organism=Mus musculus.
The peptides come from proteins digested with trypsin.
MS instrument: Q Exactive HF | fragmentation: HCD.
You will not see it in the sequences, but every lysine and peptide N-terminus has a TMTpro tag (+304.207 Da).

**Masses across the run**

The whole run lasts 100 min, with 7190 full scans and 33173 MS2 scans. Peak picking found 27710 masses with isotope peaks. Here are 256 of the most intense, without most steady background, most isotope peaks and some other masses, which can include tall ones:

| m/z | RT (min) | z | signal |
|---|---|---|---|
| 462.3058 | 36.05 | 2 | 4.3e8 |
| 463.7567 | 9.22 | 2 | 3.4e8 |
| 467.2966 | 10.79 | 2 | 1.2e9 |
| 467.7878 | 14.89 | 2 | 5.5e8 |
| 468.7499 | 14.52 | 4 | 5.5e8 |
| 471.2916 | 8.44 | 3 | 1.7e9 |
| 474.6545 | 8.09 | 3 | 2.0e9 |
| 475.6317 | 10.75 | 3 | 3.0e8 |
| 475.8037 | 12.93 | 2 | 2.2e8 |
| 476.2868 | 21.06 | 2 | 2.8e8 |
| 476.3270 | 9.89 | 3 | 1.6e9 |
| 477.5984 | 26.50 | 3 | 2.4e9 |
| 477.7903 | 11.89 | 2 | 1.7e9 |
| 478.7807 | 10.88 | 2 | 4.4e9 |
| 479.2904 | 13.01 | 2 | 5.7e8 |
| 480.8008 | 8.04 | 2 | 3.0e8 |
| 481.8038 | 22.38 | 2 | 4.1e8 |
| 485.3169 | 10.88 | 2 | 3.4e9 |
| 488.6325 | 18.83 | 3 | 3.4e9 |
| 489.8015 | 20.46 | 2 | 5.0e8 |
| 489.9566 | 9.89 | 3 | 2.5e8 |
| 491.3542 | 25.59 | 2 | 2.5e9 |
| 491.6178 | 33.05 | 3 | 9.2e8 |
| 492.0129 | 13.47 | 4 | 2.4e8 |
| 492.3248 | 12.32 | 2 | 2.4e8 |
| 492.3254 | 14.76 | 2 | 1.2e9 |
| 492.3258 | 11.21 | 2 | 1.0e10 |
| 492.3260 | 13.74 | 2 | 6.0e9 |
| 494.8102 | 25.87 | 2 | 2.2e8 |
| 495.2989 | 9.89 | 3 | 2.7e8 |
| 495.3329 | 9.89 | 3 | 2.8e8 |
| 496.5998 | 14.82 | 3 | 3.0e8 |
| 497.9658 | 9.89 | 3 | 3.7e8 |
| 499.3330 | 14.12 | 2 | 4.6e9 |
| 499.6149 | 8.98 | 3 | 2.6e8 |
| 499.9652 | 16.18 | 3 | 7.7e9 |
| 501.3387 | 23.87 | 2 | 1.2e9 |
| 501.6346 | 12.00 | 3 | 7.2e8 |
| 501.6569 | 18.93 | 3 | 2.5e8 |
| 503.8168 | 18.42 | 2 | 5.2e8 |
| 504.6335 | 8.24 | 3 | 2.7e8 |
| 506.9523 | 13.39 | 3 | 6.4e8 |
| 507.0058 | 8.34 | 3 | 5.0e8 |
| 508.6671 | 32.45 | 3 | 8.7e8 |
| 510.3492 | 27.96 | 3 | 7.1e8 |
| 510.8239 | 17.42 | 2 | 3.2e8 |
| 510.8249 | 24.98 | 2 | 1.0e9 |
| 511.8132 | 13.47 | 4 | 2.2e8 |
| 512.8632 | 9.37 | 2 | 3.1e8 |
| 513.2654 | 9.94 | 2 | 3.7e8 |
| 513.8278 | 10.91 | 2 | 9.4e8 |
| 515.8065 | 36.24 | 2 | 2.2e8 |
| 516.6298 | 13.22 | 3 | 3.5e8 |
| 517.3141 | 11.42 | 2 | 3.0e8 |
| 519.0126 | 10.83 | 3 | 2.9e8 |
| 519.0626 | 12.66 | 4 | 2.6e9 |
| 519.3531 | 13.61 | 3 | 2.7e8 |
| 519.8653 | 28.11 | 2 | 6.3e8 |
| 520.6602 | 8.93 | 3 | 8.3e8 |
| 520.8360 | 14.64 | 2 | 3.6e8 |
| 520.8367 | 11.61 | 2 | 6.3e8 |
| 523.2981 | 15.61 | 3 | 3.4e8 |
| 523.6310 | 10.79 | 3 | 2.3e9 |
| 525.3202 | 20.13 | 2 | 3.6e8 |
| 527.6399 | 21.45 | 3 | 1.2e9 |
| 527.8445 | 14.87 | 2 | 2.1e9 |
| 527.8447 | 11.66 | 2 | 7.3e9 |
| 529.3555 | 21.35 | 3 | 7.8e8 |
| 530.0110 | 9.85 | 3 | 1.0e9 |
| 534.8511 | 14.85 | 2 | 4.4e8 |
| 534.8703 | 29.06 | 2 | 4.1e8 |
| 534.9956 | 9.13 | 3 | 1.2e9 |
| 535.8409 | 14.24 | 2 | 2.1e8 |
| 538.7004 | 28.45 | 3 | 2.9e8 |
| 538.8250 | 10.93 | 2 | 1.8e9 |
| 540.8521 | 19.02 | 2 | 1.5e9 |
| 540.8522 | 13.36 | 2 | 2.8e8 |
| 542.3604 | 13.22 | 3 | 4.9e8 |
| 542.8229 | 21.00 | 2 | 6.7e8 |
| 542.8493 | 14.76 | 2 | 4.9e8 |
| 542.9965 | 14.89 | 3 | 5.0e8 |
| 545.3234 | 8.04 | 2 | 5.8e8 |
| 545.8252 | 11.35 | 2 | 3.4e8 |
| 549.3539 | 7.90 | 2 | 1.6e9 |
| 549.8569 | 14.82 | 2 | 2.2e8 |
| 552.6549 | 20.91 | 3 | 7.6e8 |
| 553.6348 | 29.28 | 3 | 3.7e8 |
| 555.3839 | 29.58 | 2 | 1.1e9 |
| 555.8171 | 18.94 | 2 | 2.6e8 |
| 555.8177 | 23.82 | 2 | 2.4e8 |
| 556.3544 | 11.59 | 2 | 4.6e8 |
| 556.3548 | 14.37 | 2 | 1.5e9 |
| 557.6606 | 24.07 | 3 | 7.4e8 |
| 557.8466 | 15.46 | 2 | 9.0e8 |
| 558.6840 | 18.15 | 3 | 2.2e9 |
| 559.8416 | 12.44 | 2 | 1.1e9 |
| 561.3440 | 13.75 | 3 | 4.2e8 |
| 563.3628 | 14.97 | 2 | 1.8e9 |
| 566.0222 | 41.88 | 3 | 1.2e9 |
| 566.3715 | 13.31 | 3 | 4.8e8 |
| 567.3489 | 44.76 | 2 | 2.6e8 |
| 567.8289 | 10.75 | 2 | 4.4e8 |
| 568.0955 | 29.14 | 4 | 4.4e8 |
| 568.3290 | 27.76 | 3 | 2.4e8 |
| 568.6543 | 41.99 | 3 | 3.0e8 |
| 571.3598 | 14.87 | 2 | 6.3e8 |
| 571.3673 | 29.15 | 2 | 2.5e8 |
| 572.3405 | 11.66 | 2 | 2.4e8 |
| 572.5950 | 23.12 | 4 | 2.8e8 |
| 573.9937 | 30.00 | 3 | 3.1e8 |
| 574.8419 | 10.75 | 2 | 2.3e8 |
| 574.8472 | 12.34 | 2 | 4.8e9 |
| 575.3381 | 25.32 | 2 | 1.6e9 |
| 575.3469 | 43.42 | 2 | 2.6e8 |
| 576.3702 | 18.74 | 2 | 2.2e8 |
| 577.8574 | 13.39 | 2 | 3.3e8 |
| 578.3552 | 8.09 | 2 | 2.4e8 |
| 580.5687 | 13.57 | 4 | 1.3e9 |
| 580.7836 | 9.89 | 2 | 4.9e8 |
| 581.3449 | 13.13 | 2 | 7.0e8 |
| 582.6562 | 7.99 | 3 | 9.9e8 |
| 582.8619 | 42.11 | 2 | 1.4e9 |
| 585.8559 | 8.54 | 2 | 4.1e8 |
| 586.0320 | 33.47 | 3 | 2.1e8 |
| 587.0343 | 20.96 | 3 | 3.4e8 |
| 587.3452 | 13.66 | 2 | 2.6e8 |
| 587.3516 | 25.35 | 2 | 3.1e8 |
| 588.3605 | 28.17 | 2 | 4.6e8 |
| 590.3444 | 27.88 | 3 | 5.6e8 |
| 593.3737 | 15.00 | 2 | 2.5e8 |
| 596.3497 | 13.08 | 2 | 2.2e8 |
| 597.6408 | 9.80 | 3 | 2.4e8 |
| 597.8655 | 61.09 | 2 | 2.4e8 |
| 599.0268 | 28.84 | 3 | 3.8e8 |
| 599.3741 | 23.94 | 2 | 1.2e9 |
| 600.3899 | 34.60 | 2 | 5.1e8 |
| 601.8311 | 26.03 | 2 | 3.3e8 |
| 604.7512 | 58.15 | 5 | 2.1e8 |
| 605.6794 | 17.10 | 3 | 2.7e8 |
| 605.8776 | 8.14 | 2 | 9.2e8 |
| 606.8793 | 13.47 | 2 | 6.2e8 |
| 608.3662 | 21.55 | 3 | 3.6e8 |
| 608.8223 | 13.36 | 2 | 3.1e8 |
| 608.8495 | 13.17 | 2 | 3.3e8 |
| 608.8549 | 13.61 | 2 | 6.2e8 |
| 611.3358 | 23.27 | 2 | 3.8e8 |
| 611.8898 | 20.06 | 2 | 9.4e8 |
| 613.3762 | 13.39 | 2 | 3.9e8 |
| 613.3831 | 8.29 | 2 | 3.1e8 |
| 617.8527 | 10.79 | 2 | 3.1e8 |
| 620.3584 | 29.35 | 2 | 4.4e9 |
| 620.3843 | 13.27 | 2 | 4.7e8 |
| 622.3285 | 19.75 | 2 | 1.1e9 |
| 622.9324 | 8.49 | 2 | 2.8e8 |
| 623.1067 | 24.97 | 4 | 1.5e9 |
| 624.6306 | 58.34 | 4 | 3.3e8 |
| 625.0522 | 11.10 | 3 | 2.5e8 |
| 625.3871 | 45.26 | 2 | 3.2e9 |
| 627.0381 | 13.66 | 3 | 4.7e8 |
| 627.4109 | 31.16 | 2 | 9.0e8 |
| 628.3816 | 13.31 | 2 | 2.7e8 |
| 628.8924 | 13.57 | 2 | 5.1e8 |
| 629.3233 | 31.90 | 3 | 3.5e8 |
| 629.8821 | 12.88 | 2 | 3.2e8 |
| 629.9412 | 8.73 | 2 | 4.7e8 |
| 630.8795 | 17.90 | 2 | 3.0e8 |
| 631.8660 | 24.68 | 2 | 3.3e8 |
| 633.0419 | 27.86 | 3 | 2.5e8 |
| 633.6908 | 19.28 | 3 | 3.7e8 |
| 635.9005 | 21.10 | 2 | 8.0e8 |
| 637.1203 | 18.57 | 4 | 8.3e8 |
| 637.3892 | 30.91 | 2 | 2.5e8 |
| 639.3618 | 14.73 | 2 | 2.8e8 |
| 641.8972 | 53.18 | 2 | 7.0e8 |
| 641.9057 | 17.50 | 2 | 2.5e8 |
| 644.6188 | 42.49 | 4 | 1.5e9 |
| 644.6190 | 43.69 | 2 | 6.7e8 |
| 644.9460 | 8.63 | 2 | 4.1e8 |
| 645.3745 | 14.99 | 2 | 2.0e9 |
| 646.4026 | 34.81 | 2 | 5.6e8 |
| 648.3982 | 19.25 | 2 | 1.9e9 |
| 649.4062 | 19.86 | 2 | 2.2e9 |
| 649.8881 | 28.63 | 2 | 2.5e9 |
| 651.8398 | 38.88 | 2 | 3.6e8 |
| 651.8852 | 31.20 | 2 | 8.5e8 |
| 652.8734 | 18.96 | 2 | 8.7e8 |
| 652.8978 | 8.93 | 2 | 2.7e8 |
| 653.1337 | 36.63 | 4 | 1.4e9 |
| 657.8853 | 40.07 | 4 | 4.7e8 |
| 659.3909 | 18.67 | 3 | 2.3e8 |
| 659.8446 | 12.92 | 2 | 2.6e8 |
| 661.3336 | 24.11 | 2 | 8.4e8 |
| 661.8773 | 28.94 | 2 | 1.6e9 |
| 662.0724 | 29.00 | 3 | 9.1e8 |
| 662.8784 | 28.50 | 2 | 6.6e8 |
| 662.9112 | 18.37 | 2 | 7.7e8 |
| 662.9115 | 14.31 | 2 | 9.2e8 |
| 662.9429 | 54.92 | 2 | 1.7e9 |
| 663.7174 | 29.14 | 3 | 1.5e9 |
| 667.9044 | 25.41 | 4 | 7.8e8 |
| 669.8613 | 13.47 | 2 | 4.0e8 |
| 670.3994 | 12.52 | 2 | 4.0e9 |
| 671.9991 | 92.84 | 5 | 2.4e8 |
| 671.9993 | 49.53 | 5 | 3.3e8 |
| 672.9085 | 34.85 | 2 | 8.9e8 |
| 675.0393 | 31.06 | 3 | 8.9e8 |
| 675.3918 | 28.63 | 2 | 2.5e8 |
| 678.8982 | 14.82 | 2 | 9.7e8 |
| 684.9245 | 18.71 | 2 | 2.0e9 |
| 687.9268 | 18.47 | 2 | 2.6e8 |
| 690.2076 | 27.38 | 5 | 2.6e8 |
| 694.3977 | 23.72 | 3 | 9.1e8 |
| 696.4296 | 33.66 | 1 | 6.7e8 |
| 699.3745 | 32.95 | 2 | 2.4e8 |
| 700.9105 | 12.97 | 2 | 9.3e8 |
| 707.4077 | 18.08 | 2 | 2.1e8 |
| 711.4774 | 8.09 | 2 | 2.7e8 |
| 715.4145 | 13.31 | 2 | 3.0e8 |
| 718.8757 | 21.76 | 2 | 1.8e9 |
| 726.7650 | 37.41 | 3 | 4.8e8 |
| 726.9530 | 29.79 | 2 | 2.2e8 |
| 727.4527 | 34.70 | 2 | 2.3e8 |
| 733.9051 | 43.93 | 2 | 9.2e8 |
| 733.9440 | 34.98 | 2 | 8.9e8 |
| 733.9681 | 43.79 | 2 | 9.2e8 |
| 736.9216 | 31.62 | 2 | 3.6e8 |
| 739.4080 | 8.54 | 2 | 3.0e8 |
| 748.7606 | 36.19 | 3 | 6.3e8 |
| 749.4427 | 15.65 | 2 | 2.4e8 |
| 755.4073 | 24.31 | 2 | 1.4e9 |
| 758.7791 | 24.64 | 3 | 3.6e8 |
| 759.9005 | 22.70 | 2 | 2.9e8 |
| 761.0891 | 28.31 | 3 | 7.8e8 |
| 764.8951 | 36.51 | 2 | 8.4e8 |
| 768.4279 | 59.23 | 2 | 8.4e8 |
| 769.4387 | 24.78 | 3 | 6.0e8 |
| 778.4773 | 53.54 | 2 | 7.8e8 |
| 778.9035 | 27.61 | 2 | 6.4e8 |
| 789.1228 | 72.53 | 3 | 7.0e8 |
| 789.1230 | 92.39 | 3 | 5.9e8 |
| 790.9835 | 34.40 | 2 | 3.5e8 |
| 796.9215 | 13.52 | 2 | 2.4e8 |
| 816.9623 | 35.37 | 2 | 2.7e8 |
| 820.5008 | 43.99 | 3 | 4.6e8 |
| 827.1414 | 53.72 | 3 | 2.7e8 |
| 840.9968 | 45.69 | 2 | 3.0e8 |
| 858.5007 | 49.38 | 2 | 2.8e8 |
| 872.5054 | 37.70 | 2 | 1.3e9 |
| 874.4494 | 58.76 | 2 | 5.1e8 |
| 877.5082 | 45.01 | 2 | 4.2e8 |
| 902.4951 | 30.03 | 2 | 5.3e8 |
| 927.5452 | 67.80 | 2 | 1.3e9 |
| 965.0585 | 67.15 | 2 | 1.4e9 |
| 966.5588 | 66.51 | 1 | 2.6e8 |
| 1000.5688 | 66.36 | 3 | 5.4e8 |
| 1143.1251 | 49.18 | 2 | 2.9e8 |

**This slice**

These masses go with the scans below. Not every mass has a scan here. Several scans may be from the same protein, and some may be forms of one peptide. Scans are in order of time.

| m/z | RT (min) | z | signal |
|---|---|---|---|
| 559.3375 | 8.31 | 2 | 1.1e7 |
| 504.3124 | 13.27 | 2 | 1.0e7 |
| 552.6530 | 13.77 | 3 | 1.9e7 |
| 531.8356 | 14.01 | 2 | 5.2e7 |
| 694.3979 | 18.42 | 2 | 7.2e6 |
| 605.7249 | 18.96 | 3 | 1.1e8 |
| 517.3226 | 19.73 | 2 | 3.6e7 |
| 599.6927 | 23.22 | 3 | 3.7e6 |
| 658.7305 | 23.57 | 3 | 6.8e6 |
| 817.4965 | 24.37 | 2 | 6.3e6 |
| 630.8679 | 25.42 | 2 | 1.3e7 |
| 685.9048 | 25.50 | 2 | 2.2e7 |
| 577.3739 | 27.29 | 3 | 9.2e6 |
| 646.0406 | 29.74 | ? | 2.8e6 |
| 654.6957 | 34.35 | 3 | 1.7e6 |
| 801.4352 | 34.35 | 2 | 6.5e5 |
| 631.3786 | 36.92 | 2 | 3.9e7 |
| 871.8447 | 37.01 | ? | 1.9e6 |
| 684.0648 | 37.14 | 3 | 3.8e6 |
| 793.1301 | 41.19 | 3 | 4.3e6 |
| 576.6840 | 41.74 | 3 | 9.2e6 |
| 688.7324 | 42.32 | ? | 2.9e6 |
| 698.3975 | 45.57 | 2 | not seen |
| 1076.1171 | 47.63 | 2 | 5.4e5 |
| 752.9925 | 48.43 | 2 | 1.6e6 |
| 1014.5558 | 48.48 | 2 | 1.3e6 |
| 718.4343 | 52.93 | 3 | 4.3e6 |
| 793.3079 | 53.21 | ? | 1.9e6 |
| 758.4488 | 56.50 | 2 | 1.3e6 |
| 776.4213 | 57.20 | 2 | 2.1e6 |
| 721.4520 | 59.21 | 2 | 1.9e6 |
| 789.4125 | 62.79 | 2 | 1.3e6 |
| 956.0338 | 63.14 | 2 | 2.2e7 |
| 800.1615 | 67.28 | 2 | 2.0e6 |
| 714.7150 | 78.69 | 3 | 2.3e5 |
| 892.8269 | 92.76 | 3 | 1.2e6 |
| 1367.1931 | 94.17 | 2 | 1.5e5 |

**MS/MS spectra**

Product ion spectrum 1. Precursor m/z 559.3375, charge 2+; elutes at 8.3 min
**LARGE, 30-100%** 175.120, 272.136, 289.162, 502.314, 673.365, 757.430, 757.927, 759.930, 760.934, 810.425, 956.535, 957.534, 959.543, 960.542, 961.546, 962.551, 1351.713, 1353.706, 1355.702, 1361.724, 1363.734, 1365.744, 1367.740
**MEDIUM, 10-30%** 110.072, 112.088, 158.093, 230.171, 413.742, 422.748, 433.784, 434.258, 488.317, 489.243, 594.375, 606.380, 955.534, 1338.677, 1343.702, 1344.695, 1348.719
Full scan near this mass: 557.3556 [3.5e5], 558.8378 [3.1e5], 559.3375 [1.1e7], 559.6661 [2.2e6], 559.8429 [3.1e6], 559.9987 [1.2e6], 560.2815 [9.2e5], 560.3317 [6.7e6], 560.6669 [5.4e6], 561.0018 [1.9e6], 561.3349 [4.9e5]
Likeliest peptide: TLSHTVR [leaning] / TVTHSLR [doubtful]
The evidence is split between these peptides.
Marked peaks (first sequence):
  110.072 Imm-H
  112.088 Imm-R-NH3
  158.093 y(1)-NH3
  175.120 y(1)
  413.742 b(5)-H2O^2
  422.748 b(5)^2
  606.380 b(3)

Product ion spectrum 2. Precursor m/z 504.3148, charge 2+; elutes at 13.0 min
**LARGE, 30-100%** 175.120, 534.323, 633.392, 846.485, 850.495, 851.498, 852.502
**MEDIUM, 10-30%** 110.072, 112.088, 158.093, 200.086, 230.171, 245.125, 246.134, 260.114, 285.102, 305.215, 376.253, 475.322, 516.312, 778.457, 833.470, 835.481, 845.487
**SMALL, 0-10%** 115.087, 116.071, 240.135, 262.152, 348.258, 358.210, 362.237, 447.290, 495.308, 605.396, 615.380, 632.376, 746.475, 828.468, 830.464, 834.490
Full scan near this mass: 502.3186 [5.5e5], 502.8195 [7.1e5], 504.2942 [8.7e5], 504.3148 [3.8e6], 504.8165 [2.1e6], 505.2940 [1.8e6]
Likeliest peptide: AASVISR [tentative] / AASVLSR [tentative]
The sequence fits with Ile and with Leu.
Marked peaks (first sequence):
  112.088 Imm-R-NH3
  158.093 y(1)-NH3
  175.120 y(1)
  245.125 y(2)-NH3
  262.152 y(2)
  305.215 intact tag
  348.258 a(1)
  358.210 y(3)-NH3
  376.253 b(1)
  447.290 b(2)
  495.308 prec-H2O^2
  516.312 b(3)-H2O
  534.323 b(3)
  605.396 a(4)
  615.380 b(4)-H2O
  632.376 y(6)
  633.392 b(4)
  746.475 b(5)

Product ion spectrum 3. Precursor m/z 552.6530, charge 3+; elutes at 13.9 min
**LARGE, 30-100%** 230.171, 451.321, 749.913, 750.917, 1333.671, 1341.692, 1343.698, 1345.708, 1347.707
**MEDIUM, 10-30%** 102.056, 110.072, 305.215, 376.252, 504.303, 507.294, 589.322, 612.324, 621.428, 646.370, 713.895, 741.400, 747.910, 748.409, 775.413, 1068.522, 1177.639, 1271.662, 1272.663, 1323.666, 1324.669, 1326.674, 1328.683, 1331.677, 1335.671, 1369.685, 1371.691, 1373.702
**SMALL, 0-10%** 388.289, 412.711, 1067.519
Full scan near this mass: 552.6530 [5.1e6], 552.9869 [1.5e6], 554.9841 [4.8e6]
Likeliest peptide: AMREENGLK [fairly confident]
Marked peaks:
  102.056 Imm-E
  305.215 intact tag
  376.252 b(1)
  451.321 y(1)
  507.294 b(2)
  621.428 y(3)
  646.370 b(3)-NH3
  775.413 b(4)-NH3

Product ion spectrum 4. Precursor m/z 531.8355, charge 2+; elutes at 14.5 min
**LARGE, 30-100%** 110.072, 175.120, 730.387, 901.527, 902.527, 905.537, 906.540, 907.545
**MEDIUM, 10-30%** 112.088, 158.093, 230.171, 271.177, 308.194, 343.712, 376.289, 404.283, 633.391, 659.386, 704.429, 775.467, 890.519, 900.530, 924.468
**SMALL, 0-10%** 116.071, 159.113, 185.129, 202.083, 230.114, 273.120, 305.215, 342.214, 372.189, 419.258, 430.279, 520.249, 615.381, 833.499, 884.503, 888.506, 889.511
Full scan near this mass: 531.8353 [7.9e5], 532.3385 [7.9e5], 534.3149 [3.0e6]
Likeliest peptide: VQTAALR [confident]
Marked peaks:
  112.088 Imm-R-NH3
  158.093 y(1)-NH3
  175.120 y(1)
  271.177 y(2)-NH3
  305.215 intact tag
  342.214 y(3)-NH3
  372.189 int(QTAA)
  376.289 a(1)
  404.283 b(1)
  430.279 y(4)
  615.381 b(3)-H2O
  633.391 b(3)
  659.386 y(6)
  704.429 b(4)
  775.467 b(5)

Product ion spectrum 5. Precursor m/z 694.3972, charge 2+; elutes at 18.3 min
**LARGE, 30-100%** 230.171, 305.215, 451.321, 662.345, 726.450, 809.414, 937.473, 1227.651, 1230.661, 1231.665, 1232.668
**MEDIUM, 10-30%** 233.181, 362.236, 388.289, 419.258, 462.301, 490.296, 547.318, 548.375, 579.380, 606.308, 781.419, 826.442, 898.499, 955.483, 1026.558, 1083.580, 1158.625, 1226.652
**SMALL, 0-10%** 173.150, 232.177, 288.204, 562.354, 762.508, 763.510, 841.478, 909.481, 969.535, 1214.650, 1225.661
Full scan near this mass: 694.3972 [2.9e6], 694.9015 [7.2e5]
Likeliest peptide: GGAGDFQK [confident]
Marked peaks:
  305.215 intact tag
  362.236 b(1)
  419.258 b(2)
  451.321 y(1)
  462.301 a(3)
  490.296 b(3)
  547.318 b(4)
  562.354 y(2)-NH3
  579.380 y(2)
  662.345 b(5)
  726.450 y(3)
  781.419 a(6)
  809.414 b(6)
  841.478 y(4)
  898.499 y(5)
  909.481 a(7)
  937.473 b(7)
  969.535 y(6)
  1026.558 y(7)

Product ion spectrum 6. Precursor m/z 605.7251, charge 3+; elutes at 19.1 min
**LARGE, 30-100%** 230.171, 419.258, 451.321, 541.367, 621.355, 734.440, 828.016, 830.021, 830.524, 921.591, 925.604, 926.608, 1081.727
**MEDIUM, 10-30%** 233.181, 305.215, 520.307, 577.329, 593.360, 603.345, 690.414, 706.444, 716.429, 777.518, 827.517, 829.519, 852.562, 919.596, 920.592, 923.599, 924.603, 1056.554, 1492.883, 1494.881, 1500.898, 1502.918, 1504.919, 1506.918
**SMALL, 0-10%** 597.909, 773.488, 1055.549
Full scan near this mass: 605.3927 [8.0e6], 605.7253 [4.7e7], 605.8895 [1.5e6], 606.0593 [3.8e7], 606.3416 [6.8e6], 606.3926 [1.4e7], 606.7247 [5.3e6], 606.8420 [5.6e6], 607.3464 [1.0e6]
Likeliest peptide: NTTIPTKK [confident]
Marked peaks:
  305.215 intact tag
  419.258 b(1)
  451.321 y(1)
  520.307 b(2)
  541.367 y(4)^2
  593.360 a(3)
  597.909 y(5)^2
  603.345 b(3)-H2O
  621.355 b(3)
  706.444 a(4)
  716.429 b(4)-H2O
  734.440 b(4)
  1081.727 y(4)

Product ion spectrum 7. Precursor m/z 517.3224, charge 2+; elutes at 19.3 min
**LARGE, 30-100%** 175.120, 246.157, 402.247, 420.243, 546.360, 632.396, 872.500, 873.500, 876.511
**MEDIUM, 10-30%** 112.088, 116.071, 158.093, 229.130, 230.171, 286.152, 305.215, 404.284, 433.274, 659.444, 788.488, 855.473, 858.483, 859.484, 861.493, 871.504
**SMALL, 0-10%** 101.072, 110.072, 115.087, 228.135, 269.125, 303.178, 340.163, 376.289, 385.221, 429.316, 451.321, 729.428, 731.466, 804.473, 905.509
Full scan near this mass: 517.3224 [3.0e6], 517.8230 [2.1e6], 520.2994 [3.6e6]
Likeliest peptide: GALLEAR [fairly confident]
Marked peaks:
  112.088 Imm-R-NH3
  158.093 y(1)-NH3
  175.120 y(1)
  229.130 y(2)-NH3
  246.157 y(2)
  305.215 intact tag
  433.274 b(2)
  546.360 b(3)
  659.444 b(4)
  788.488 b(5)

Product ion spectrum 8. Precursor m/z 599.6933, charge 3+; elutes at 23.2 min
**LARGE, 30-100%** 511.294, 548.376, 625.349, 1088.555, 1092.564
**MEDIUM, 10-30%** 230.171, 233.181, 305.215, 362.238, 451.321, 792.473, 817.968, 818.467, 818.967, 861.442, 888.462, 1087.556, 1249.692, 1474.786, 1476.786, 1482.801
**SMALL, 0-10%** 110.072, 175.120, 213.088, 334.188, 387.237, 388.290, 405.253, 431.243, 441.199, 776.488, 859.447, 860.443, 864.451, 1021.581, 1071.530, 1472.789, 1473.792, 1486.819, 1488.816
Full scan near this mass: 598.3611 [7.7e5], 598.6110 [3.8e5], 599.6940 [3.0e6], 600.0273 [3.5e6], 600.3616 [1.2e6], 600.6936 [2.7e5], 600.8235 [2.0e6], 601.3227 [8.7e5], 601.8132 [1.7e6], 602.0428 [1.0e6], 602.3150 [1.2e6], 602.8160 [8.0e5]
Likeliest peptide: GPPPRPDLDPK [confident]
Marked peaks:
  213.088 int(PD)
  305.215 intact tag
  362.238 b(1)
  405.253 b(5)^2
  441.199 int(PDLD)
  451.321 y(1)
  511.294 b(7)^2
  548.376 y(2)
  625.349 b(9)^2
  776.488 y(4)
  792.473 b(5)-NH3
  1021.581 b(7)
  1249.692 b(9)

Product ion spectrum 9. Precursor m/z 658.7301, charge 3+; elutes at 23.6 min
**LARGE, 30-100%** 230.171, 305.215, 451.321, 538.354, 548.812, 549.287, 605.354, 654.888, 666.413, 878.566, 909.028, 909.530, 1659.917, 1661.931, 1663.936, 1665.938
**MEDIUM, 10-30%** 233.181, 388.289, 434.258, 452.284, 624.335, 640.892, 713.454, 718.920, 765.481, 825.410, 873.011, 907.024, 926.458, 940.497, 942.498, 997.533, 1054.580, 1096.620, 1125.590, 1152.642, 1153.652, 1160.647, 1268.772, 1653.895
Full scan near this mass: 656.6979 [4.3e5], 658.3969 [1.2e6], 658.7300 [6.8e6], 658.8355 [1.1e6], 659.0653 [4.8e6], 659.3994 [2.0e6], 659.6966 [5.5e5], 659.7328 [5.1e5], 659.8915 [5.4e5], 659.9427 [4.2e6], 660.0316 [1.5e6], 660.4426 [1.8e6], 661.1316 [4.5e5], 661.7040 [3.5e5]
Likeliest peptide: EDKDLVQSK [confident]
Marked peaks:
  305.215 intact tag
  434.258 b(1)
  451.321 y(1)
  538.354 y(2)
  548.812 b(4)^2
  549.287 b(2)
  605.354 b(5)^2
  654.888 b(6)^2
  666.413 y(3)
  713.454 y(7)^2
  718.920 b(7)^2
  765.481 y(4)
  878.566 y(5)
  1096.620 b(4)

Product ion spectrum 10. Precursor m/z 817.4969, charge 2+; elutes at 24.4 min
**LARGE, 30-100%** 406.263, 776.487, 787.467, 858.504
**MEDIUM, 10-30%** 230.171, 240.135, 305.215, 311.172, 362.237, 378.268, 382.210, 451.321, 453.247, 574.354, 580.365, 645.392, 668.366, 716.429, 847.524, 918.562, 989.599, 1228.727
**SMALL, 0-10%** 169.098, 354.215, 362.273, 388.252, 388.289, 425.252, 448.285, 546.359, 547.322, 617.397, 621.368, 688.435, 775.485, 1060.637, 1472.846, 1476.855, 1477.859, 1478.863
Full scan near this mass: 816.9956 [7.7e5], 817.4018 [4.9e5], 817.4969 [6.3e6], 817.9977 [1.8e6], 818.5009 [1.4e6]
Likeliest peptide: TPAAAAAPVEK [confident]
Marked peaks:
  169.098 int(PA)
  240.135 int(PAA)
  305.215 intact tag
  311.172 int(PAAA)
  378.268 a(1)
  382.210 int(PAAAA)
  406.263 b(1)
  451.321 y(1)
  453.247 int(PAAAAA)
  546.359 a(3)
  574.354 b(3)
  580.365 y(2)
  617.397 a(4)
  645.392 b(4)
  688.435 a(5)
  716.429 b(5)
  776.487 y(4)
  787.467 b(6)
  847.524 y(5)
  858.504 b(7)
  918.562 y(6)
  989.599 y(7)
  1060.637 y(8)
  1228.727 y(10)

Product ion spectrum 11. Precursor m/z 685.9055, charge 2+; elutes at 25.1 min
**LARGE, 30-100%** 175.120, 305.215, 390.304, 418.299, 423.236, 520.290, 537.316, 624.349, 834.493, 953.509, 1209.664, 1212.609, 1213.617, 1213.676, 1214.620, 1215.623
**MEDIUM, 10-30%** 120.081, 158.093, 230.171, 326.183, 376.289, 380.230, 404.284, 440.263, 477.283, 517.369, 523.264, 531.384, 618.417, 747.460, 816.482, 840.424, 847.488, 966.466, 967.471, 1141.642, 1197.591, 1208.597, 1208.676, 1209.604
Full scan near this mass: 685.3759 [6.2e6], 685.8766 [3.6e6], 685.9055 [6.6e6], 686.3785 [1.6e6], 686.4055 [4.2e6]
Likeliest peptide: ILSESPPPAR [confident]
Marked peaks:
  158.093 y(1)-NH3
  175.120 y(1)
  305.215 intact tag
  326.183 y(3)-NH3
  390.304 a(1)
  418.299 b(1)
  423.236 y(4)-NH3
  440.263 y(4)
  520.290 y(5)-NH3
  531.384 b(2)
  537.316 y(5)
  618.417 b(3)
  624.349 y(6)
  747.460 b(4)
  816.482 b(5)-H2O
  834.493 b(5)
  840.424 y(8)
  953.509 y(9)

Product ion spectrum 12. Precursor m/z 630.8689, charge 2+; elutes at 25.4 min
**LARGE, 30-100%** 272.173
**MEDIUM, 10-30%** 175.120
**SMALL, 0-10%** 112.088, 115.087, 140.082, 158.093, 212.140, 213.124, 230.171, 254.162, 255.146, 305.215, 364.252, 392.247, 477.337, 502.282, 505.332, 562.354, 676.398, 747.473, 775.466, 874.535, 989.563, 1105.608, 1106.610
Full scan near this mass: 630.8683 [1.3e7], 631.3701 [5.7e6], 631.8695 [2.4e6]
Likeliest peptide: SLGNVVDPR [confident]
Marked peaks:
  112.088 Imm-R-NH3
  158.093 y(1)-NH3
  175.120 y(1)
  254.162 y(2)-H2O
  255.146 y(2)-NH3
  272.173 y(2)
  305.215 intact tag
  364.252 a(1)
  392.247 b(1)
  477.337 a(2)
  505.332 b(2)
  562.354 b(3)
  676.398 b(4)
  747.473 a(5)
  775.466 b(5)
  874.535 b(6)
  989.563 b(7)

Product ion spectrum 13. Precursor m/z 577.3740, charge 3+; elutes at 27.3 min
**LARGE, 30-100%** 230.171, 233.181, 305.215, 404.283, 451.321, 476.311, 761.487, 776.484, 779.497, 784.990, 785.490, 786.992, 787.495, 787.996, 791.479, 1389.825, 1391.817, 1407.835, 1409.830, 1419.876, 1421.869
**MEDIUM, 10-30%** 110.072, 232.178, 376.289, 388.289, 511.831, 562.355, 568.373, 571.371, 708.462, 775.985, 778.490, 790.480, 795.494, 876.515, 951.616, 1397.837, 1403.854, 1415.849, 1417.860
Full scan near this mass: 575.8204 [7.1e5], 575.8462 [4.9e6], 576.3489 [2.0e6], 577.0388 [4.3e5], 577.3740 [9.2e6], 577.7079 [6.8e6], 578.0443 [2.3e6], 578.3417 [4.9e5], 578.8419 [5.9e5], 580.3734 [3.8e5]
Likeliest peptide: VKDATRK [fairly confident]
Marked peaks:
  305.215 intact tag
  376.289 a(1)
  404.283 b(1)
  451.321 y(1)
  476.311 b(3)^2
  511.831 b(4)^2
  562.355 b(5)^2
  571.371 prec-H2O^3
  708.462 y(3)
  761.487 y(4)-H2O
  876.515 y(5)-H2O
  951.616 b(3)

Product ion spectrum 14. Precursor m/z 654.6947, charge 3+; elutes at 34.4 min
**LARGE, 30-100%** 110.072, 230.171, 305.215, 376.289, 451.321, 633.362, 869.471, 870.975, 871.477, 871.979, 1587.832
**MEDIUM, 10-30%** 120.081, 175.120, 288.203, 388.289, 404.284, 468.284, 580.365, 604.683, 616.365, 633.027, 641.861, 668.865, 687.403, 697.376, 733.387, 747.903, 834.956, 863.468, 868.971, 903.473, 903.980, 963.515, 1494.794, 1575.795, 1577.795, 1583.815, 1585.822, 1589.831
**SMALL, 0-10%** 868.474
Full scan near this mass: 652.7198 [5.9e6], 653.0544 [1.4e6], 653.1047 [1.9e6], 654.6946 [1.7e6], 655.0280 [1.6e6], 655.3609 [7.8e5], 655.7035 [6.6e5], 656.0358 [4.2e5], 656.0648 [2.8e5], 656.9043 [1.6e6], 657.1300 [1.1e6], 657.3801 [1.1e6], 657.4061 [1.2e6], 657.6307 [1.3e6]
Likeliest peptide: VM(ox)EAFEQAERK [fairly confident]
Marked peaks:
  120.081 Imm-F
  305.215 intact tag
  376.289 a(1)
  404.284 b(1)
  451.321 y(1)
  468.284 y(5)^2
  616.365 b(3)-CH4SO
  633.362 prec-CH4SO^3
  641.861 y(8)^2
  687.403 b(4)-CH4SO
  697.376 y(9)-H2O^2
  733.387 b(4)-H2O
  963.515 b(6)-CH4SO
  1494.794 y(10)-CH4SO

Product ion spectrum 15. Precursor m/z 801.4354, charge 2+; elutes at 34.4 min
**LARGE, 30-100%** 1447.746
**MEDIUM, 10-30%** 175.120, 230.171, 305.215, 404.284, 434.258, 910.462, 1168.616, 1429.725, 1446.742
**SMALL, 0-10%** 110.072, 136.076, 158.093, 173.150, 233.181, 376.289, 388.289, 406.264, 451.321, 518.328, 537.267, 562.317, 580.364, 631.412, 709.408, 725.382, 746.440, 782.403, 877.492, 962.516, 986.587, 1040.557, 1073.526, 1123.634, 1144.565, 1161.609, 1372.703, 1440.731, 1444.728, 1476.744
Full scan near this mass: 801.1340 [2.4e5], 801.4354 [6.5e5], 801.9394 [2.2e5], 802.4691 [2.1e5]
Likeliest peptide: EQYGQYALAVR [confident]
Marked peaks:
  136.076 Imm-Y
  158.093 y(1)-NH3
  175.120 y(1)
  305.215 intact tag
  406.264 a(1)
  434.258 b(1)
  562.317 b(2)
  725.382 b(3)
  782.403 b(4)
  877.492 y(8)
  910.462 b(5)
  1040.557 y(9)
  1073.526 b(6)
  1144.565 b(7)
  1168.616 y(10)

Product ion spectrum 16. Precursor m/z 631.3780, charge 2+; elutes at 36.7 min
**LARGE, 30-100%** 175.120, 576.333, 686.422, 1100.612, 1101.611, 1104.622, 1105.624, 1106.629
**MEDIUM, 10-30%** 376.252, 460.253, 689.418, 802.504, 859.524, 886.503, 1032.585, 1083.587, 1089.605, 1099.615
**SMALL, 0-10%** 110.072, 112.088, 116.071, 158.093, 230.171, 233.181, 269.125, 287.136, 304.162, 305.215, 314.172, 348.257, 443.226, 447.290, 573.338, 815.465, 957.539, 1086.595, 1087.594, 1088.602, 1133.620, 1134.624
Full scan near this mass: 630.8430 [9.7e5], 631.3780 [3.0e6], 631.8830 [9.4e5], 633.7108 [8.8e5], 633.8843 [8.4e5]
Likeliest peptide: AAELLGVER [confident]
Marked peaks:
  112.088 Imm-R-NH3
  158.093 y(1)-NH3
  175.120 y(1)
  287.136 y(2)-NH3
  304.162 y(2)
  305.215 intact tag
  314.172 int(AEL)
  348.257 a(1)
  376.252 b(1)
  443.226 y(4)-NH3
  447.290 b(2)
  460.253 y(4)
  573.338 y(5)
  576.333 b(3)
  686.422 y(6)
  689.418 b(4)
  802.504 b(5)
  815.465 y(7)
  859.524 b(6)
  886.503 y(8)

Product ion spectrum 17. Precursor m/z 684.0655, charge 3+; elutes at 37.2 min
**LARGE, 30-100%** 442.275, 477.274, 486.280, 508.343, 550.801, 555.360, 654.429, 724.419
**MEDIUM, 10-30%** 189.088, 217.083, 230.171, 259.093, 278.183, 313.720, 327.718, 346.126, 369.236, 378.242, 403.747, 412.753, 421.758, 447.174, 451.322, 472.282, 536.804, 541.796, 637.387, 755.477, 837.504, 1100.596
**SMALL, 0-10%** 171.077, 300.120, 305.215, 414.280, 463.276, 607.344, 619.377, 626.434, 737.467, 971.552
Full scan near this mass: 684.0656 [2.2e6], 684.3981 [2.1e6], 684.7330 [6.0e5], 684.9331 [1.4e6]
Likeliest peptide: HLVTSEELISEGK [confident]
Marked peaks:
  171.077 int(TS-H2O)
  189.088 int(TS)
  217.083 int(SE)
  259.093 int(EE)
  278.183 b(2)^2
  305.215 intact tag
  327.718 b(3)^2
  346.126 int(SEE)
  369.236 b(4)-H2O^2
  378.242 b(4)^2
  412.753 b(5)-H2O^2
  414.280 a(1)
  421.758 b(5)^2
  442.275 b(1)
  447.174 int(TSEE)
  451.322 y(1)
  477.274 b(6)-H2O^2
  486.280 b(6)^2
  508.343 y(2)
  541.796 b(7)-H2O^2
  550.801 b(7)^2
  555.360 b(2)
  607.344 b(8)^2
  619.377 y(3)-H2O
  626.434 a(3)
  637.387 y(3)
  654.429 b(3)
  724.419 y(4)
  737.467 b(4)-H2O
  755.477 b(4)
  837.504 y(5)
  971.552 b(6)
  1100.596 b(7)

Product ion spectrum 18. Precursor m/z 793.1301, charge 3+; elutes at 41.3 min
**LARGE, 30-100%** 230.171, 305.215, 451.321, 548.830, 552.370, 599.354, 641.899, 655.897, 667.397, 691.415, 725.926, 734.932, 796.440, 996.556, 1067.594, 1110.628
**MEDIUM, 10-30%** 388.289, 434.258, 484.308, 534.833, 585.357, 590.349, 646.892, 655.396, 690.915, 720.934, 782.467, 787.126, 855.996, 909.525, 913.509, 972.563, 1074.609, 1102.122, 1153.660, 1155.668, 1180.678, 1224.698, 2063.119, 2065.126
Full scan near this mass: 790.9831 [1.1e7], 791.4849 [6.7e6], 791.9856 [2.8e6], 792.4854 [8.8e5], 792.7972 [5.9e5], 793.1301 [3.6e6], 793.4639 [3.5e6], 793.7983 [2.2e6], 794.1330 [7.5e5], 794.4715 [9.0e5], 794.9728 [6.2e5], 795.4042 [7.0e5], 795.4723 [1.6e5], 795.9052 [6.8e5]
Likeliest peptide: EKTETLASLEDTK [confident]
Marked peaks:
  305.215 intact tag
  434.258 b(1)
  451.321 y(1)
  484.308 b(3)^2
  548.830 b(4)^2
  552.370 y(2)
  590.349 b(5)-H2O^2
  599.354 b(5)^2
  646.892 b(6)-H2O^2
  655.897 b(6)^2
  667.397 y(3)
  691.415 b(7)^2
  725.926 b(8)-H2O^2
  734.932 b(8)^2
  782.467 b(9)-H2O^2
  787.126 prec-H2O^3
  796.440 y(4)
  855.996 b(10)^2
  909.525 y(5)
  913.509 b(11)^2
  972.563 y(12)^2
  996.556 y(6)
  1067.594 y(7)
  1180.678 y(8)

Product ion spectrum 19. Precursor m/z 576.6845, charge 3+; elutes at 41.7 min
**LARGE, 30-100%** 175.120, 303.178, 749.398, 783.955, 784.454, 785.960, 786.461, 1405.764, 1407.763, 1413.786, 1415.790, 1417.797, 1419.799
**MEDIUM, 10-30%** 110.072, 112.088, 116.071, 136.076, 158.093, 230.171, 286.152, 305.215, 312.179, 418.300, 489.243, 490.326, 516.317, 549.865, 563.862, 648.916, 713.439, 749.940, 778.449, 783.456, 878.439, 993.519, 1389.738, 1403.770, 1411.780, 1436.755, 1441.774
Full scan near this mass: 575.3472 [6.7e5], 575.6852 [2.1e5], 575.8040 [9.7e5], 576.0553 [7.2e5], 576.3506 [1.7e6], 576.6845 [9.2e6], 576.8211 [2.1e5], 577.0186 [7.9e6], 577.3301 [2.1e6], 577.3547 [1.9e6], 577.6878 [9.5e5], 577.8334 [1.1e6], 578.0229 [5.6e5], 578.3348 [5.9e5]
Likeliest peptide: LKEFLGEQR [confident]
Marked peaks:
  112.088 Imm-R-NH3
  158.093 y(1)-NH3
  175.120 y(1)
  286.152 y(2)-NH3
  303.178 y(2)
  305.215 intact tag
  418.300 b(1)
  489.243 y(4)
  490.326 b(3)^2
  563.862 b(4)^2
  648.916 b(6)^2
  713.439 b(7)^2
  749.398 y(6)
  878.439 y(7)

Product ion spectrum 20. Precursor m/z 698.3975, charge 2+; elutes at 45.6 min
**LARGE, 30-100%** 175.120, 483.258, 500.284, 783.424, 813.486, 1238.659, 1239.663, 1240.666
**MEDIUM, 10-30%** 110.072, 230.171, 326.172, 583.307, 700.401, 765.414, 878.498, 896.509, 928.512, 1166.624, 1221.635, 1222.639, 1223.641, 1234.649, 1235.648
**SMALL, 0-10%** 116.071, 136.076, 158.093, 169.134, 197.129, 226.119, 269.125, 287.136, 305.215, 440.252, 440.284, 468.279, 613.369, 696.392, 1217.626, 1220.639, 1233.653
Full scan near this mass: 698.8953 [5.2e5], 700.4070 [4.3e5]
Likeliest peptide: YDLSLPVER [confident]
Marked peaks:
  136.076 Imm-Y
  158.093 y(1)-NH3
  169.134 int(PV-CO)
  175.120 y(1)
  197.129 int(PV)
  287.136 y(2)-NH3
  305.215 intact tag
  326.172 int(PVE)
  440.284 a(1)
  468.279 b(1)
  483.258 y(4)-NH3
  500.284 y(4)
  583.307 b(2)
  613.369 y(5)
  696.392 b(3)
  700.401 y(6)
  765.414 b(4)-H2O
  783.424 b(4)
  813.486 y(7)
  878.498 b(5)-H2O
  896.509 b(5)
  928.512 y(8)

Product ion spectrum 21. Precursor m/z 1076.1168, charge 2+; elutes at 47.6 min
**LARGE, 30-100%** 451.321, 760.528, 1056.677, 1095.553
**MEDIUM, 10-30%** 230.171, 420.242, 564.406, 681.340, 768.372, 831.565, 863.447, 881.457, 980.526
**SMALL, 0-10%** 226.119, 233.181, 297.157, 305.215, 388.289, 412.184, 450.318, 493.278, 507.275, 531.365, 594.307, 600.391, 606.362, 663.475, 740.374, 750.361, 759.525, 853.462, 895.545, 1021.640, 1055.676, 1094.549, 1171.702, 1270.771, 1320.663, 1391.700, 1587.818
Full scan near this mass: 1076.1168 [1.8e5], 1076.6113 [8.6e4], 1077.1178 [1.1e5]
Likeliest peptide: DSSSSLVDPQAPVIK [confident]
Marked peaks:
  226.119 int(PQ)
  297.157 int(PQA)
  305.215 intact tag
  412.184 int(DPQA)
  420.242 b(1)
  451.321 y(1)
  493.278 int(PQAPV)
  507.275 b(2)
  564.406 y(2)
  594.307 b(3)
  606.362 int(PQAPVI)
  663.475 y(3)
  681.340 b(4)
  740.374 a(5)
  750.361 b(5)-H2O
  760.528 y(4)
  768.372 b(5)
  831.565 y(5)
  853.462 a(6)
  863.447 b(6)-H2O
  881.457 b(6)
  980.526 b(7)
  1056.677 y(7)
  1095.553 b(8)
  1171.702 y(8)
  1270.771 y(9)
  1320.663 b(10)
  1391.700 b(11)
  1587.818 b(13)

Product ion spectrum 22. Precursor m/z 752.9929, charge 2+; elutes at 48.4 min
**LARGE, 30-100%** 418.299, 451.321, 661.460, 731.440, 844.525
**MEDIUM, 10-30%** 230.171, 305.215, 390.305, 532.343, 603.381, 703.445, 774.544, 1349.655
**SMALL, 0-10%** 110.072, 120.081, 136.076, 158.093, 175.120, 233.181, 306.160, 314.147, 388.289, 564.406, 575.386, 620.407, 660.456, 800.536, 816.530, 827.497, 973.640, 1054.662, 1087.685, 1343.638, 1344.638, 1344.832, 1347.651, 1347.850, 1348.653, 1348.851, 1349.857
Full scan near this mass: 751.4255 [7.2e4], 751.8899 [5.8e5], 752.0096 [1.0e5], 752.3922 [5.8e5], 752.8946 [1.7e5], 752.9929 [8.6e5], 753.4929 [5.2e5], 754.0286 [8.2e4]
Likeliest peptide: INAQLPLK [confident]
Marked peaks:
  305.215 intact tag
  314.147 int(NAQ)
  390.305 a(1)
  418.299 b(1)
  451.321 y(1)
  532.343 b(2)
  564.406 y(2)
  575.386 a(3)
  603.381 b(3)
  661.460 y(3)
  703.445 a(4)
  731.440 b(4)
  774.544 y(4)
  816.530 a(5)
  827.497 b(5)-NH3
  844.525 b(5)
  973.640 y(6)
  1054.662 b(7)
  1087.685 y(7)

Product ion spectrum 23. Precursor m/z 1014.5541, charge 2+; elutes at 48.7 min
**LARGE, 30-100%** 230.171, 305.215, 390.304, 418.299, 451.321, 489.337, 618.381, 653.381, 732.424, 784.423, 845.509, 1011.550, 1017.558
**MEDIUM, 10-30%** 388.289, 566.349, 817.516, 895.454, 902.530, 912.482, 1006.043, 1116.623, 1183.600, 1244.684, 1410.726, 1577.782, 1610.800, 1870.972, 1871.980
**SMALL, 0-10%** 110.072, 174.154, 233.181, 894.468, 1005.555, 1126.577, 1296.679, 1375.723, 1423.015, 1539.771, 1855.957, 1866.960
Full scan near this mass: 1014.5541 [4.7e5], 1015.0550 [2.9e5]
Likeliest peptide: IAENLGDVQMSDK [confident]
Marked peaks:
  305.215 intact tag
  390.304 a(1)
  418.299 b(1)
  451.321 y(1)
  489.337 b(2)
  566.349 y(2)
  618.381 b(3)
  653.381 y(3)
  732.424 b(4)
  784.423 y(4)
  817.516 a(5)
  845.509 b(5)
  894.468 y(5)-H2O
  895.454 y(5)-NH3
  902.530 b(6)
  912.482 y(5)
  1005.555 prec-H2O^2
  1006.043 prec-NH3^2
  1011.550 y(6)
  1017.558 b(7)
  1116.623 b(8)
  1126.577 y(7)
  1183.600 y(8)
  1244.684 b(9)
  1296.679 y(9)
  1375.723 b(10)
  1410.726 y(10)
  1539.771 y(11)
  1577.782 b(12)
  1610.800 y(12)

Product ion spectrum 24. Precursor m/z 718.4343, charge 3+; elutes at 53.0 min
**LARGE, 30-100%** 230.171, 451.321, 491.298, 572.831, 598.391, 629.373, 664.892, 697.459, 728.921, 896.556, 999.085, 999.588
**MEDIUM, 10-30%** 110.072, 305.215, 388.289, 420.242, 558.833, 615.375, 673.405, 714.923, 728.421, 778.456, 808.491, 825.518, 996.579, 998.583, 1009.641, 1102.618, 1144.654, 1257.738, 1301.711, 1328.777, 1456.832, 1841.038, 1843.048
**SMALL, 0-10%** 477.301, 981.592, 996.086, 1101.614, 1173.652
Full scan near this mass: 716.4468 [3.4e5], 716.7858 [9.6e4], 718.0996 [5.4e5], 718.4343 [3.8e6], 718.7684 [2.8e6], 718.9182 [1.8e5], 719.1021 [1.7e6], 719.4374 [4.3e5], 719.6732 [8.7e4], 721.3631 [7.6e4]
Likeliest peptide: DKEYLAQVFK [confident]
Marked peaks:
  305.215 intact tag
  420.242 b(1)
  451.321 y(1)
  491.298 b(3)^2
  572.831 b(4)^2
  598.391 y(2)
  629.373 b(5)^2
  664.892 b(6)^2
  697.459 y(3)
  728.921 b(7)^2
  778.456 b(8)^2
  808.491 y(4)-NH3
  825.518 y(4)
  896.556 y(5)
  981.592 b(3)
  1009.641 y(6)
  1144.654 b(4)
  1257.738 b(5)
  1328.777 b(6)
  1456.832 b(7)

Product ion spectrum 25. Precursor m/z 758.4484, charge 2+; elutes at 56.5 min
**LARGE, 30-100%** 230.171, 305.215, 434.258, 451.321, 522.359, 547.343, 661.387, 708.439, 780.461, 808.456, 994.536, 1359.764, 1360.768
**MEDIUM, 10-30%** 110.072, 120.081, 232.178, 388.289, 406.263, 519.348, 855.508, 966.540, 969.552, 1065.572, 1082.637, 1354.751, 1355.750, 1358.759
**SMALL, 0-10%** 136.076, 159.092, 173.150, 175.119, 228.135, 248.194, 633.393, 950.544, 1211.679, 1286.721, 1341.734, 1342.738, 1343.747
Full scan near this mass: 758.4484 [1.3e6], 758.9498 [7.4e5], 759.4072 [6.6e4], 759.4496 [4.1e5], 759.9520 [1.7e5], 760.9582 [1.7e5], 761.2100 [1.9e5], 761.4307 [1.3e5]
Likeliest peptide: ELNFWAK [confident]
Marked peaks:
  120.081 Imm-F
  159.092 Imm-W
  228.135 int(LN)
  305.215 intact tag
  406.263 a(1)
  434.258 b(1)
  451.321 y(1)
  519.348 a(2)
  522.359 y(2)
  547.343 b(2)
  633.393 a(3)
  661.387 b(3)
  708.439 y(3)
  780.461 a(4)
  808.456 b(4)
  855.508 y(4)
  966.540 a(5)
  969.552 y(5)
  994.536 b(5)
  1065.572 b(6)
  1082.637 y(6)

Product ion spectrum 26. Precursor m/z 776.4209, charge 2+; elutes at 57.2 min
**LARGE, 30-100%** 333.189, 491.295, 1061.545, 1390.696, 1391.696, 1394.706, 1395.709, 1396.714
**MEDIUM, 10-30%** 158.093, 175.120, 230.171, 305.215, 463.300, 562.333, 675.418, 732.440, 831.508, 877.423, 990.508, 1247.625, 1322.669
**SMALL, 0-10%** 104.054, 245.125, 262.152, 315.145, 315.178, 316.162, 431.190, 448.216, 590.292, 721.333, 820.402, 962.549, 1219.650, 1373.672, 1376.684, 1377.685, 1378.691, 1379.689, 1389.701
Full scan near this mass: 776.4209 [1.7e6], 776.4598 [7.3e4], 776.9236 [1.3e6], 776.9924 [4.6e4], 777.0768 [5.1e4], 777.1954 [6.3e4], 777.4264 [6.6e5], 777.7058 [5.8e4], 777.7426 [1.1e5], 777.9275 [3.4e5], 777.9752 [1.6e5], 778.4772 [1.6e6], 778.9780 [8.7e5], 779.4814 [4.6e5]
Likeliest peptide: WALGVMAADASR [confident]
Marked peaks:
  104.054 Imm-M
  158.093 y(1)-NH3
  175.120 y(1)
  245.125 y(2)-NH3
  262.152 y(2)
  305.215 intact tag
  315.178 y(3)-H2O
  316.162 y(3)-NH3
  333.189 y(3)
  431.190 y(4)-NH3
  448.216 y(4)
  463.300 a(1)
  491.295 b(1)
  562.333 b(2)
  590.292 y(6)
  675.418 b(3)
  721.333 y(7)
  732.440 b(4)
  820.402 y(8)
  831.508 b(5)
  877.423 y(9)
  962.549 b(6)
  990.508 y(10)
  1061.545 y(11)
  1219.650 b(9)

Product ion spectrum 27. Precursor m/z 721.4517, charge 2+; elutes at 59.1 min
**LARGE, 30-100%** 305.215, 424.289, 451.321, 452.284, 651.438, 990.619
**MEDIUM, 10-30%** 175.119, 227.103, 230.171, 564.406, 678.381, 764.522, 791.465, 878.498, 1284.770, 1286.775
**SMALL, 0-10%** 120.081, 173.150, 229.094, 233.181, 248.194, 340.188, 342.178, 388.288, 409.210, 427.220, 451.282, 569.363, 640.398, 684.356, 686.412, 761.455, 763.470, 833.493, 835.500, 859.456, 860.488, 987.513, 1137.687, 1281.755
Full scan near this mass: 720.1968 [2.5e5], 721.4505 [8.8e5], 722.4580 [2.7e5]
Likeliest peptide: FPELSLK [confident]
Marked peaks:
  120.081 Imm-F
  227.103 int(PE)
  305.215 intact tag
  340.188 int(PEL)
  424.289 a(1)
  427.220 int(PELS)
  451.321 y(1)
  452.284 b(1)
  564.406 y(2)
  651.438 y(3)
  678.381 b(3)
  763.470 a(4)
  764.522 y(4)
  791.465 b(4)
  860.488 b(5)-H2O
  878.498 b(5)
  990.619 y(6)

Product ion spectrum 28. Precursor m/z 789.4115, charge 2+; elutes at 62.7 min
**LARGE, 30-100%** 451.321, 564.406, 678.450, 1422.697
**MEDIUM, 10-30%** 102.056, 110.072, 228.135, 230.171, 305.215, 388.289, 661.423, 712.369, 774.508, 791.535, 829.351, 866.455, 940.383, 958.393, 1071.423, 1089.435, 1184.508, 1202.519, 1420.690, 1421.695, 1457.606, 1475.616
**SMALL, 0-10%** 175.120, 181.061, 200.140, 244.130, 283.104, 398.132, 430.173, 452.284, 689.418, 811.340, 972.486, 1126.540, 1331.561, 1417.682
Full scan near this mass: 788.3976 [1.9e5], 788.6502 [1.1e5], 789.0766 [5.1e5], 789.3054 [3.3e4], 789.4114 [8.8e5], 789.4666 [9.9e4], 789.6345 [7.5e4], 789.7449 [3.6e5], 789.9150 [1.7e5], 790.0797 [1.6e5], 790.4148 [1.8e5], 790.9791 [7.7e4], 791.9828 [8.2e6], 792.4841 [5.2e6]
Likeliest peptide: FMEPYIFGNR [fairly confident]
Marked peaks:
  102.056 Imm-E
  175.120 y(1)
  305.215 intact tag
  452.284 b(1)
  712.369 b(3)
  866.455 y(7)
  972.486 b(5)
  1126.540 y(9)

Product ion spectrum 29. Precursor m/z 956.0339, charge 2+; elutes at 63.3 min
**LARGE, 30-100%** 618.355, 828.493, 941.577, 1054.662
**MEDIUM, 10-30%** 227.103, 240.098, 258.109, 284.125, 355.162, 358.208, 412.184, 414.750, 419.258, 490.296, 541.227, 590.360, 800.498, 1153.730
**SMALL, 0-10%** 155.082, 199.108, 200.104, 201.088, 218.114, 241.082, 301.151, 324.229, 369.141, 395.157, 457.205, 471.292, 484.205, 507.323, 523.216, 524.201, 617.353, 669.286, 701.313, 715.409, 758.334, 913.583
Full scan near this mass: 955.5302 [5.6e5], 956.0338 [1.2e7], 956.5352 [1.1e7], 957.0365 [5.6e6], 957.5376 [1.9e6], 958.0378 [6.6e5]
Likeliest peptide: NAQPLLLVGPEQEQA [confident]
Marked peaks:
  155.082 int(GP)
  199.108 int(PE-CO)
  200.104 y(2)-H2O
  201.088 y(2)-NH3
  218.114 y(2)
  227.103 int(PE)
  240.098 int(EQ-H2O)
  258.109 int(EQ)
  284.125 int(GPE)
  324.229 int(PLL)
  355.162 int(PEQ)
  412.184 int(GPEQ)
  419.258 b(1)
  457.205 y(4)-H2O
  484.205 int(PEQE)
  490.296 b(2)
  590.360 a(3)
  618.355 b(3)
  701.313 y(6)
  715.409 b(4)
  758.334 y(7)
  800.498 a(5)
  828.493 b(5)
  913.583 a(6)
  941.577 b(6)
  1054.662 b(7)
  1153.730 b(8)

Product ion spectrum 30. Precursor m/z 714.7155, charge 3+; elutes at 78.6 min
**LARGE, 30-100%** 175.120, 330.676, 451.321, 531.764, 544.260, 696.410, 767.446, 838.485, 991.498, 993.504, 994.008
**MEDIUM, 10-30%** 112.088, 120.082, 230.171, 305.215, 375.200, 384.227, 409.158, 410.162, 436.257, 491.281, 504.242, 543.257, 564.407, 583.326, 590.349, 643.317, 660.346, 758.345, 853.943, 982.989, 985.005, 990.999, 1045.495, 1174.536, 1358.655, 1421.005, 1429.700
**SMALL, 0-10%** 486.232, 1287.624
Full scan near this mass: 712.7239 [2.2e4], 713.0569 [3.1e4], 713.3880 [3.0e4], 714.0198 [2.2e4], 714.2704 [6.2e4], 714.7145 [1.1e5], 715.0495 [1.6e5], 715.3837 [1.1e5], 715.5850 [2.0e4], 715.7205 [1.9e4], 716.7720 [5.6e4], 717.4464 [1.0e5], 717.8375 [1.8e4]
Likeliest peptide: MFLAALESSLDREAER [confident]
Marked peaks:
  112.088 Imm-R-NH3
  120.082 Imm-F
  175.120 y(1)
  305.215 intact tag
  330.676 y(5)^2
  375.200 y(3)
  436.257 b(1)
  486.232 y(4)-H2O
  504.242 y(4)
  531.764 y(9)^2
  583.326 b(2)
  643.317 y(5)-NH3
  660.346 y(5)
  696.410 b(3)
  758.345 y(6)-NH3
  767.446 b(4)
  838.485 b(5)
  853.943 y(15)^2
  1045.495 y(9)-NH3
  1174.536 y(10)-NH3
  1287.624 y(11)-NH3
  1358.655 y(12)-NH3
  1429.700 y(13)-NH3

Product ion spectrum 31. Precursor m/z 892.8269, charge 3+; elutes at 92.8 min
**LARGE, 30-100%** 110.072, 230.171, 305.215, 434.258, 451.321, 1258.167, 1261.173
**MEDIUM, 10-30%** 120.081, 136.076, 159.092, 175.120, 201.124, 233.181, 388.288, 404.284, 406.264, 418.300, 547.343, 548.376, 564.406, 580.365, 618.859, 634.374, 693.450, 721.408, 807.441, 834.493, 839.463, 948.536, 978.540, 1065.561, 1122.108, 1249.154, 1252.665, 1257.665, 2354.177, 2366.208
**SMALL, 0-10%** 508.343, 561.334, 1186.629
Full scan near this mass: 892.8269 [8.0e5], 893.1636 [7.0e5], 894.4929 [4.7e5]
Likeliest peptide: ELSSLNSYLEQLRQMEK [confident]
Marked peaks:
  136.076 Imm-Y
  305.215 intact tag
  406.264 a(1)
  434.258 b(1)
  451.321 y(1)
  547.343 b(2)
  580.365 y(2)
  618.859 y(7)^2
  634.374 b(3)
  721.408 b(4)
  834.493 b(5)
  839.463 y(4)
  948.536 b(6)
  978.540 y(13)^2
  1065.561 y(15)^2
  1122.108 y(16)^2

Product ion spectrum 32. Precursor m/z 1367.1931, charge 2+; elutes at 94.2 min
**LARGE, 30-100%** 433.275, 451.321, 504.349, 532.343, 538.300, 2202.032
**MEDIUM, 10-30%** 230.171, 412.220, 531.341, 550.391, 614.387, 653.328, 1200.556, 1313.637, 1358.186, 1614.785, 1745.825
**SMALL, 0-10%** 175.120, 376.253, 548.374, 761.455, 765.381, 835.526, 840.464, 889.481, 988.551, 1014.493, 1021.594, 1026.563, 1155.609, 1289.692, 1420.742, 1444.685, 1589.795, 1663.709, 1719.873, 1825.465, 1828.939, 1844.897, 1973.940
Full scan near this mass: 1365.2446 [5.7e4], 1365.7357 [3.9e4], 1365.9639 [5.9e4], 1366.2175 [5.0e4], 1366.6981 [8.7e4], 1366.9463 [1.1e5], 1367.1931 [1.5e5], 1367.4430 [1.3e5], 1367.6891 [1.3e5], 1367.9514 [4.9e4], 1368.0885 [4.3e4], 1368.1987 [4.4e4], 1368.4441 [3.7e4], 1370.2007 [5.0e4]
Likeliest peptide: AGVPMEVMGLMLGEFVDDYTVR [confident]
Marked peaks:
  175.120 y(1)
  376.253 b(1)
  433.275 b(2)
  504.349 a(3)
  532.343 b(3)
  538.300 y(4)
  653.328 y(5)
  889.481 b(6)
  988.551 b(7)
  1014.493 y(8)
  1200.556 y(10)
  1289.692 b(10)
  1313.637 y(11)
  1358.186 prec-H2O^2
  1420.742 b(11)
  1444.685 y(12)
  1614.785 y(14)
  1719.873 b(14)
  1745.825 y(15)
  1844.897 y(16)
  1973.940 y(17)
  2202.032 y(19)

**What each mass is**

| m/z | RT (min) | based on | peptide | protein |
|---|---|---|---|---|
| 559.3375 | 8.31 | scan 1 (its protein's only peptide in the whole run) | TLSHTVR (uncertain) | Ccdc51, if the peptide is right (rests on one peptide) |
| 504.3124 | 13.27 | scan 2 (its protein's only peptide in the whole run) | AASVISR (I or L uncertain) | Rbks (rests on one peptide) |
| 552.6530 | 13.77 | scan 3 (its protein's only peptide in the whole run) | AMREENGLK | Glul (rests on one peptide) |
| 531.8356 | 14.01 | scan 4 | VQTAALR | Kpna3 (or a close relative) |
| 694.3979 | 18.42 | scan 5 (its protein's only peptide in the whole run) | GGAGDFQK | Dmpk (rests on one peptide) |
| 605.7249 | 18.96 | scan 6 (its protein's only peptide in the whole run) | NTTIPTKK | Hspa9 (rests on one peptide) |
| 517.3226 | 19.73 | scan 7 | GALLEAR | Speg |
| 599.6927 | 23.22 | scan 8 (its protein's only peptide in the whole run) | GPPPRPDLDPK | Tapbp (rests on one peptide) |
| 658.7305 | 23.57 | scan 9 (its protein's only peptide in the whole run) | EDKDLVQSK | Dst (rests on one peptide) |
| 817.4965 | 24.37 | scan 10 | TPAAAAAPVEK | Clip1 |
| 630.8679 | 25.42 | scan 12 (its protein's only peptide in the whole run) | SLGNVVDPR | Mars2 (rests on one peptide) |
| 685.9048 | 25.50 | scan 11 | ILSESPPPAR | Trim72 |
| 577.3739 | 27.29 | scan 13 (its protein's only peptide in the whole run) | VKDATRK | Cps1 (rests on one peptide) |
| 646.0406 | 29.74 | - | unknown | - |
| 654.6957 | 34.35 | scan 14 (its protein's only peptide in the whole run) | VM(ox)EAFEQAERK | Bckdha (rests on one peptide) |
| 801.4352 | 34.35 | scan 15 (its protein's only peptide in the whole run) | EQYGQYALAVR | DSG1 of Homo sapiens, a contaminant (rests on one peptide) |
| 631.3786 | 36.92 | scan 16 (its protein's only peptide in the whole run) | AAELLGVER | Tha1 (rests on one peptide) |
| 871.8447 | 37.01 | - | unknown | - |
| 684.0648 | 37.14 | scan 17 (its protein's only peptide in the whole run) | HLVTSEELISEGK | Nudt5 (rests on one peptide) |
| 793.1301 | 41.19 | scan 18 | EKTETLASLEDTK | Clip1 |
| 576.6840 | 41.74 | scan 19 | LKEFLGEQR | Speg |
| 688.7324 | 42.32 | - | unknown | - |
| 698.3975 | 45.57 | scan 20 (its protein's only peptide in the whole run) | YDLSLPVER | D2hgdh (rests on one peptide) |
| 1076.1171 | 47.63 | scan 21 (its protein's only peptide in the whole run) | DSSSSLVDPQAPVIK | Farp2 (rests on one peptide) |
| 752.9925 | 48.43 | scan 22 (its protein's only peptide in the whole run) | INAQLPLK | Dcakd (rests on one peptide) |
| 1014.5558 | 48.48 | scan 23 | IAENLGDVQMSDK | Clpb |
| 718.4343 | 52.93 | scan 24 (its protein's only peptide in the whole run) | DKEYLAQVFK | Dmac2l (rests on one peptide) |
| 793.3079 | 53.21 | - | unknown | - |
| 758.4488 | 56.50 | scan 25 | ELNFWAK | Clpb |
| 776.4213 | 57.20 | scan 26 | WALGVMAADASR | Trim72 |
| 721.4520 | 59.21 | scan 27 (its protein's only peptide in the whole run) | FPELSLK | Nit1 (rests on one peptide) |
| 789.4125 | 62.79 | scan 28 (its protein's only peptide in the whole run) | FMEPYIFGNR | Mrps2 (rests on one peptide) |
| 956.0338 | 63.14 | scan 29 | NAQPLLLVGPEQEQA | Trim72 |
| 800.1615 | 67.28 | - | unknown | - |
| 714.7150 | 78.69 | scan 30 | MFLAALESSLDREAER | Trim72 |
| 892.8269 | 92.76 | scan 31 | ELSSLNSYLEQLRQMEK | Trim72 |
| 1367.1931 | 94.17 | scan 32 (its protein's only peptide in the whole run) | AGVPMEVMGLMLGEFVDDYTVR | Psmd14 (rests on one peptide) |

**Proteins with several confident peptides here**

- Scans 7 and 19: 2 peptides of Striated muscle-specific serine/threonine-protein kinase (Speg, Q62407). These scans cover residues 1432-1438 and 3233-3241 of its 3262 residues.
- Scans 10 and 18: 2 peptides of CAP-Gly domain-containing linker protein 1 (Clip1, Q922J3). These scans cover residues 25-35 and 1054-1066 of its 1391 residues.
- Scans 11, 26, 29, 30 and 31: 5 peptides of Tripartite motif-containing protein 72 (Trim72, Q1XH17). These scans cover residues 181-196, 208-224, 251-260, 357-368 and 463-477 of its 477 residues.
- Scans 23 and 25: 2 peptides of Mitochondrial disaggregase (Clpb, Q60649). These scans cover residues 491-503 and 553-559 of its 677 residues.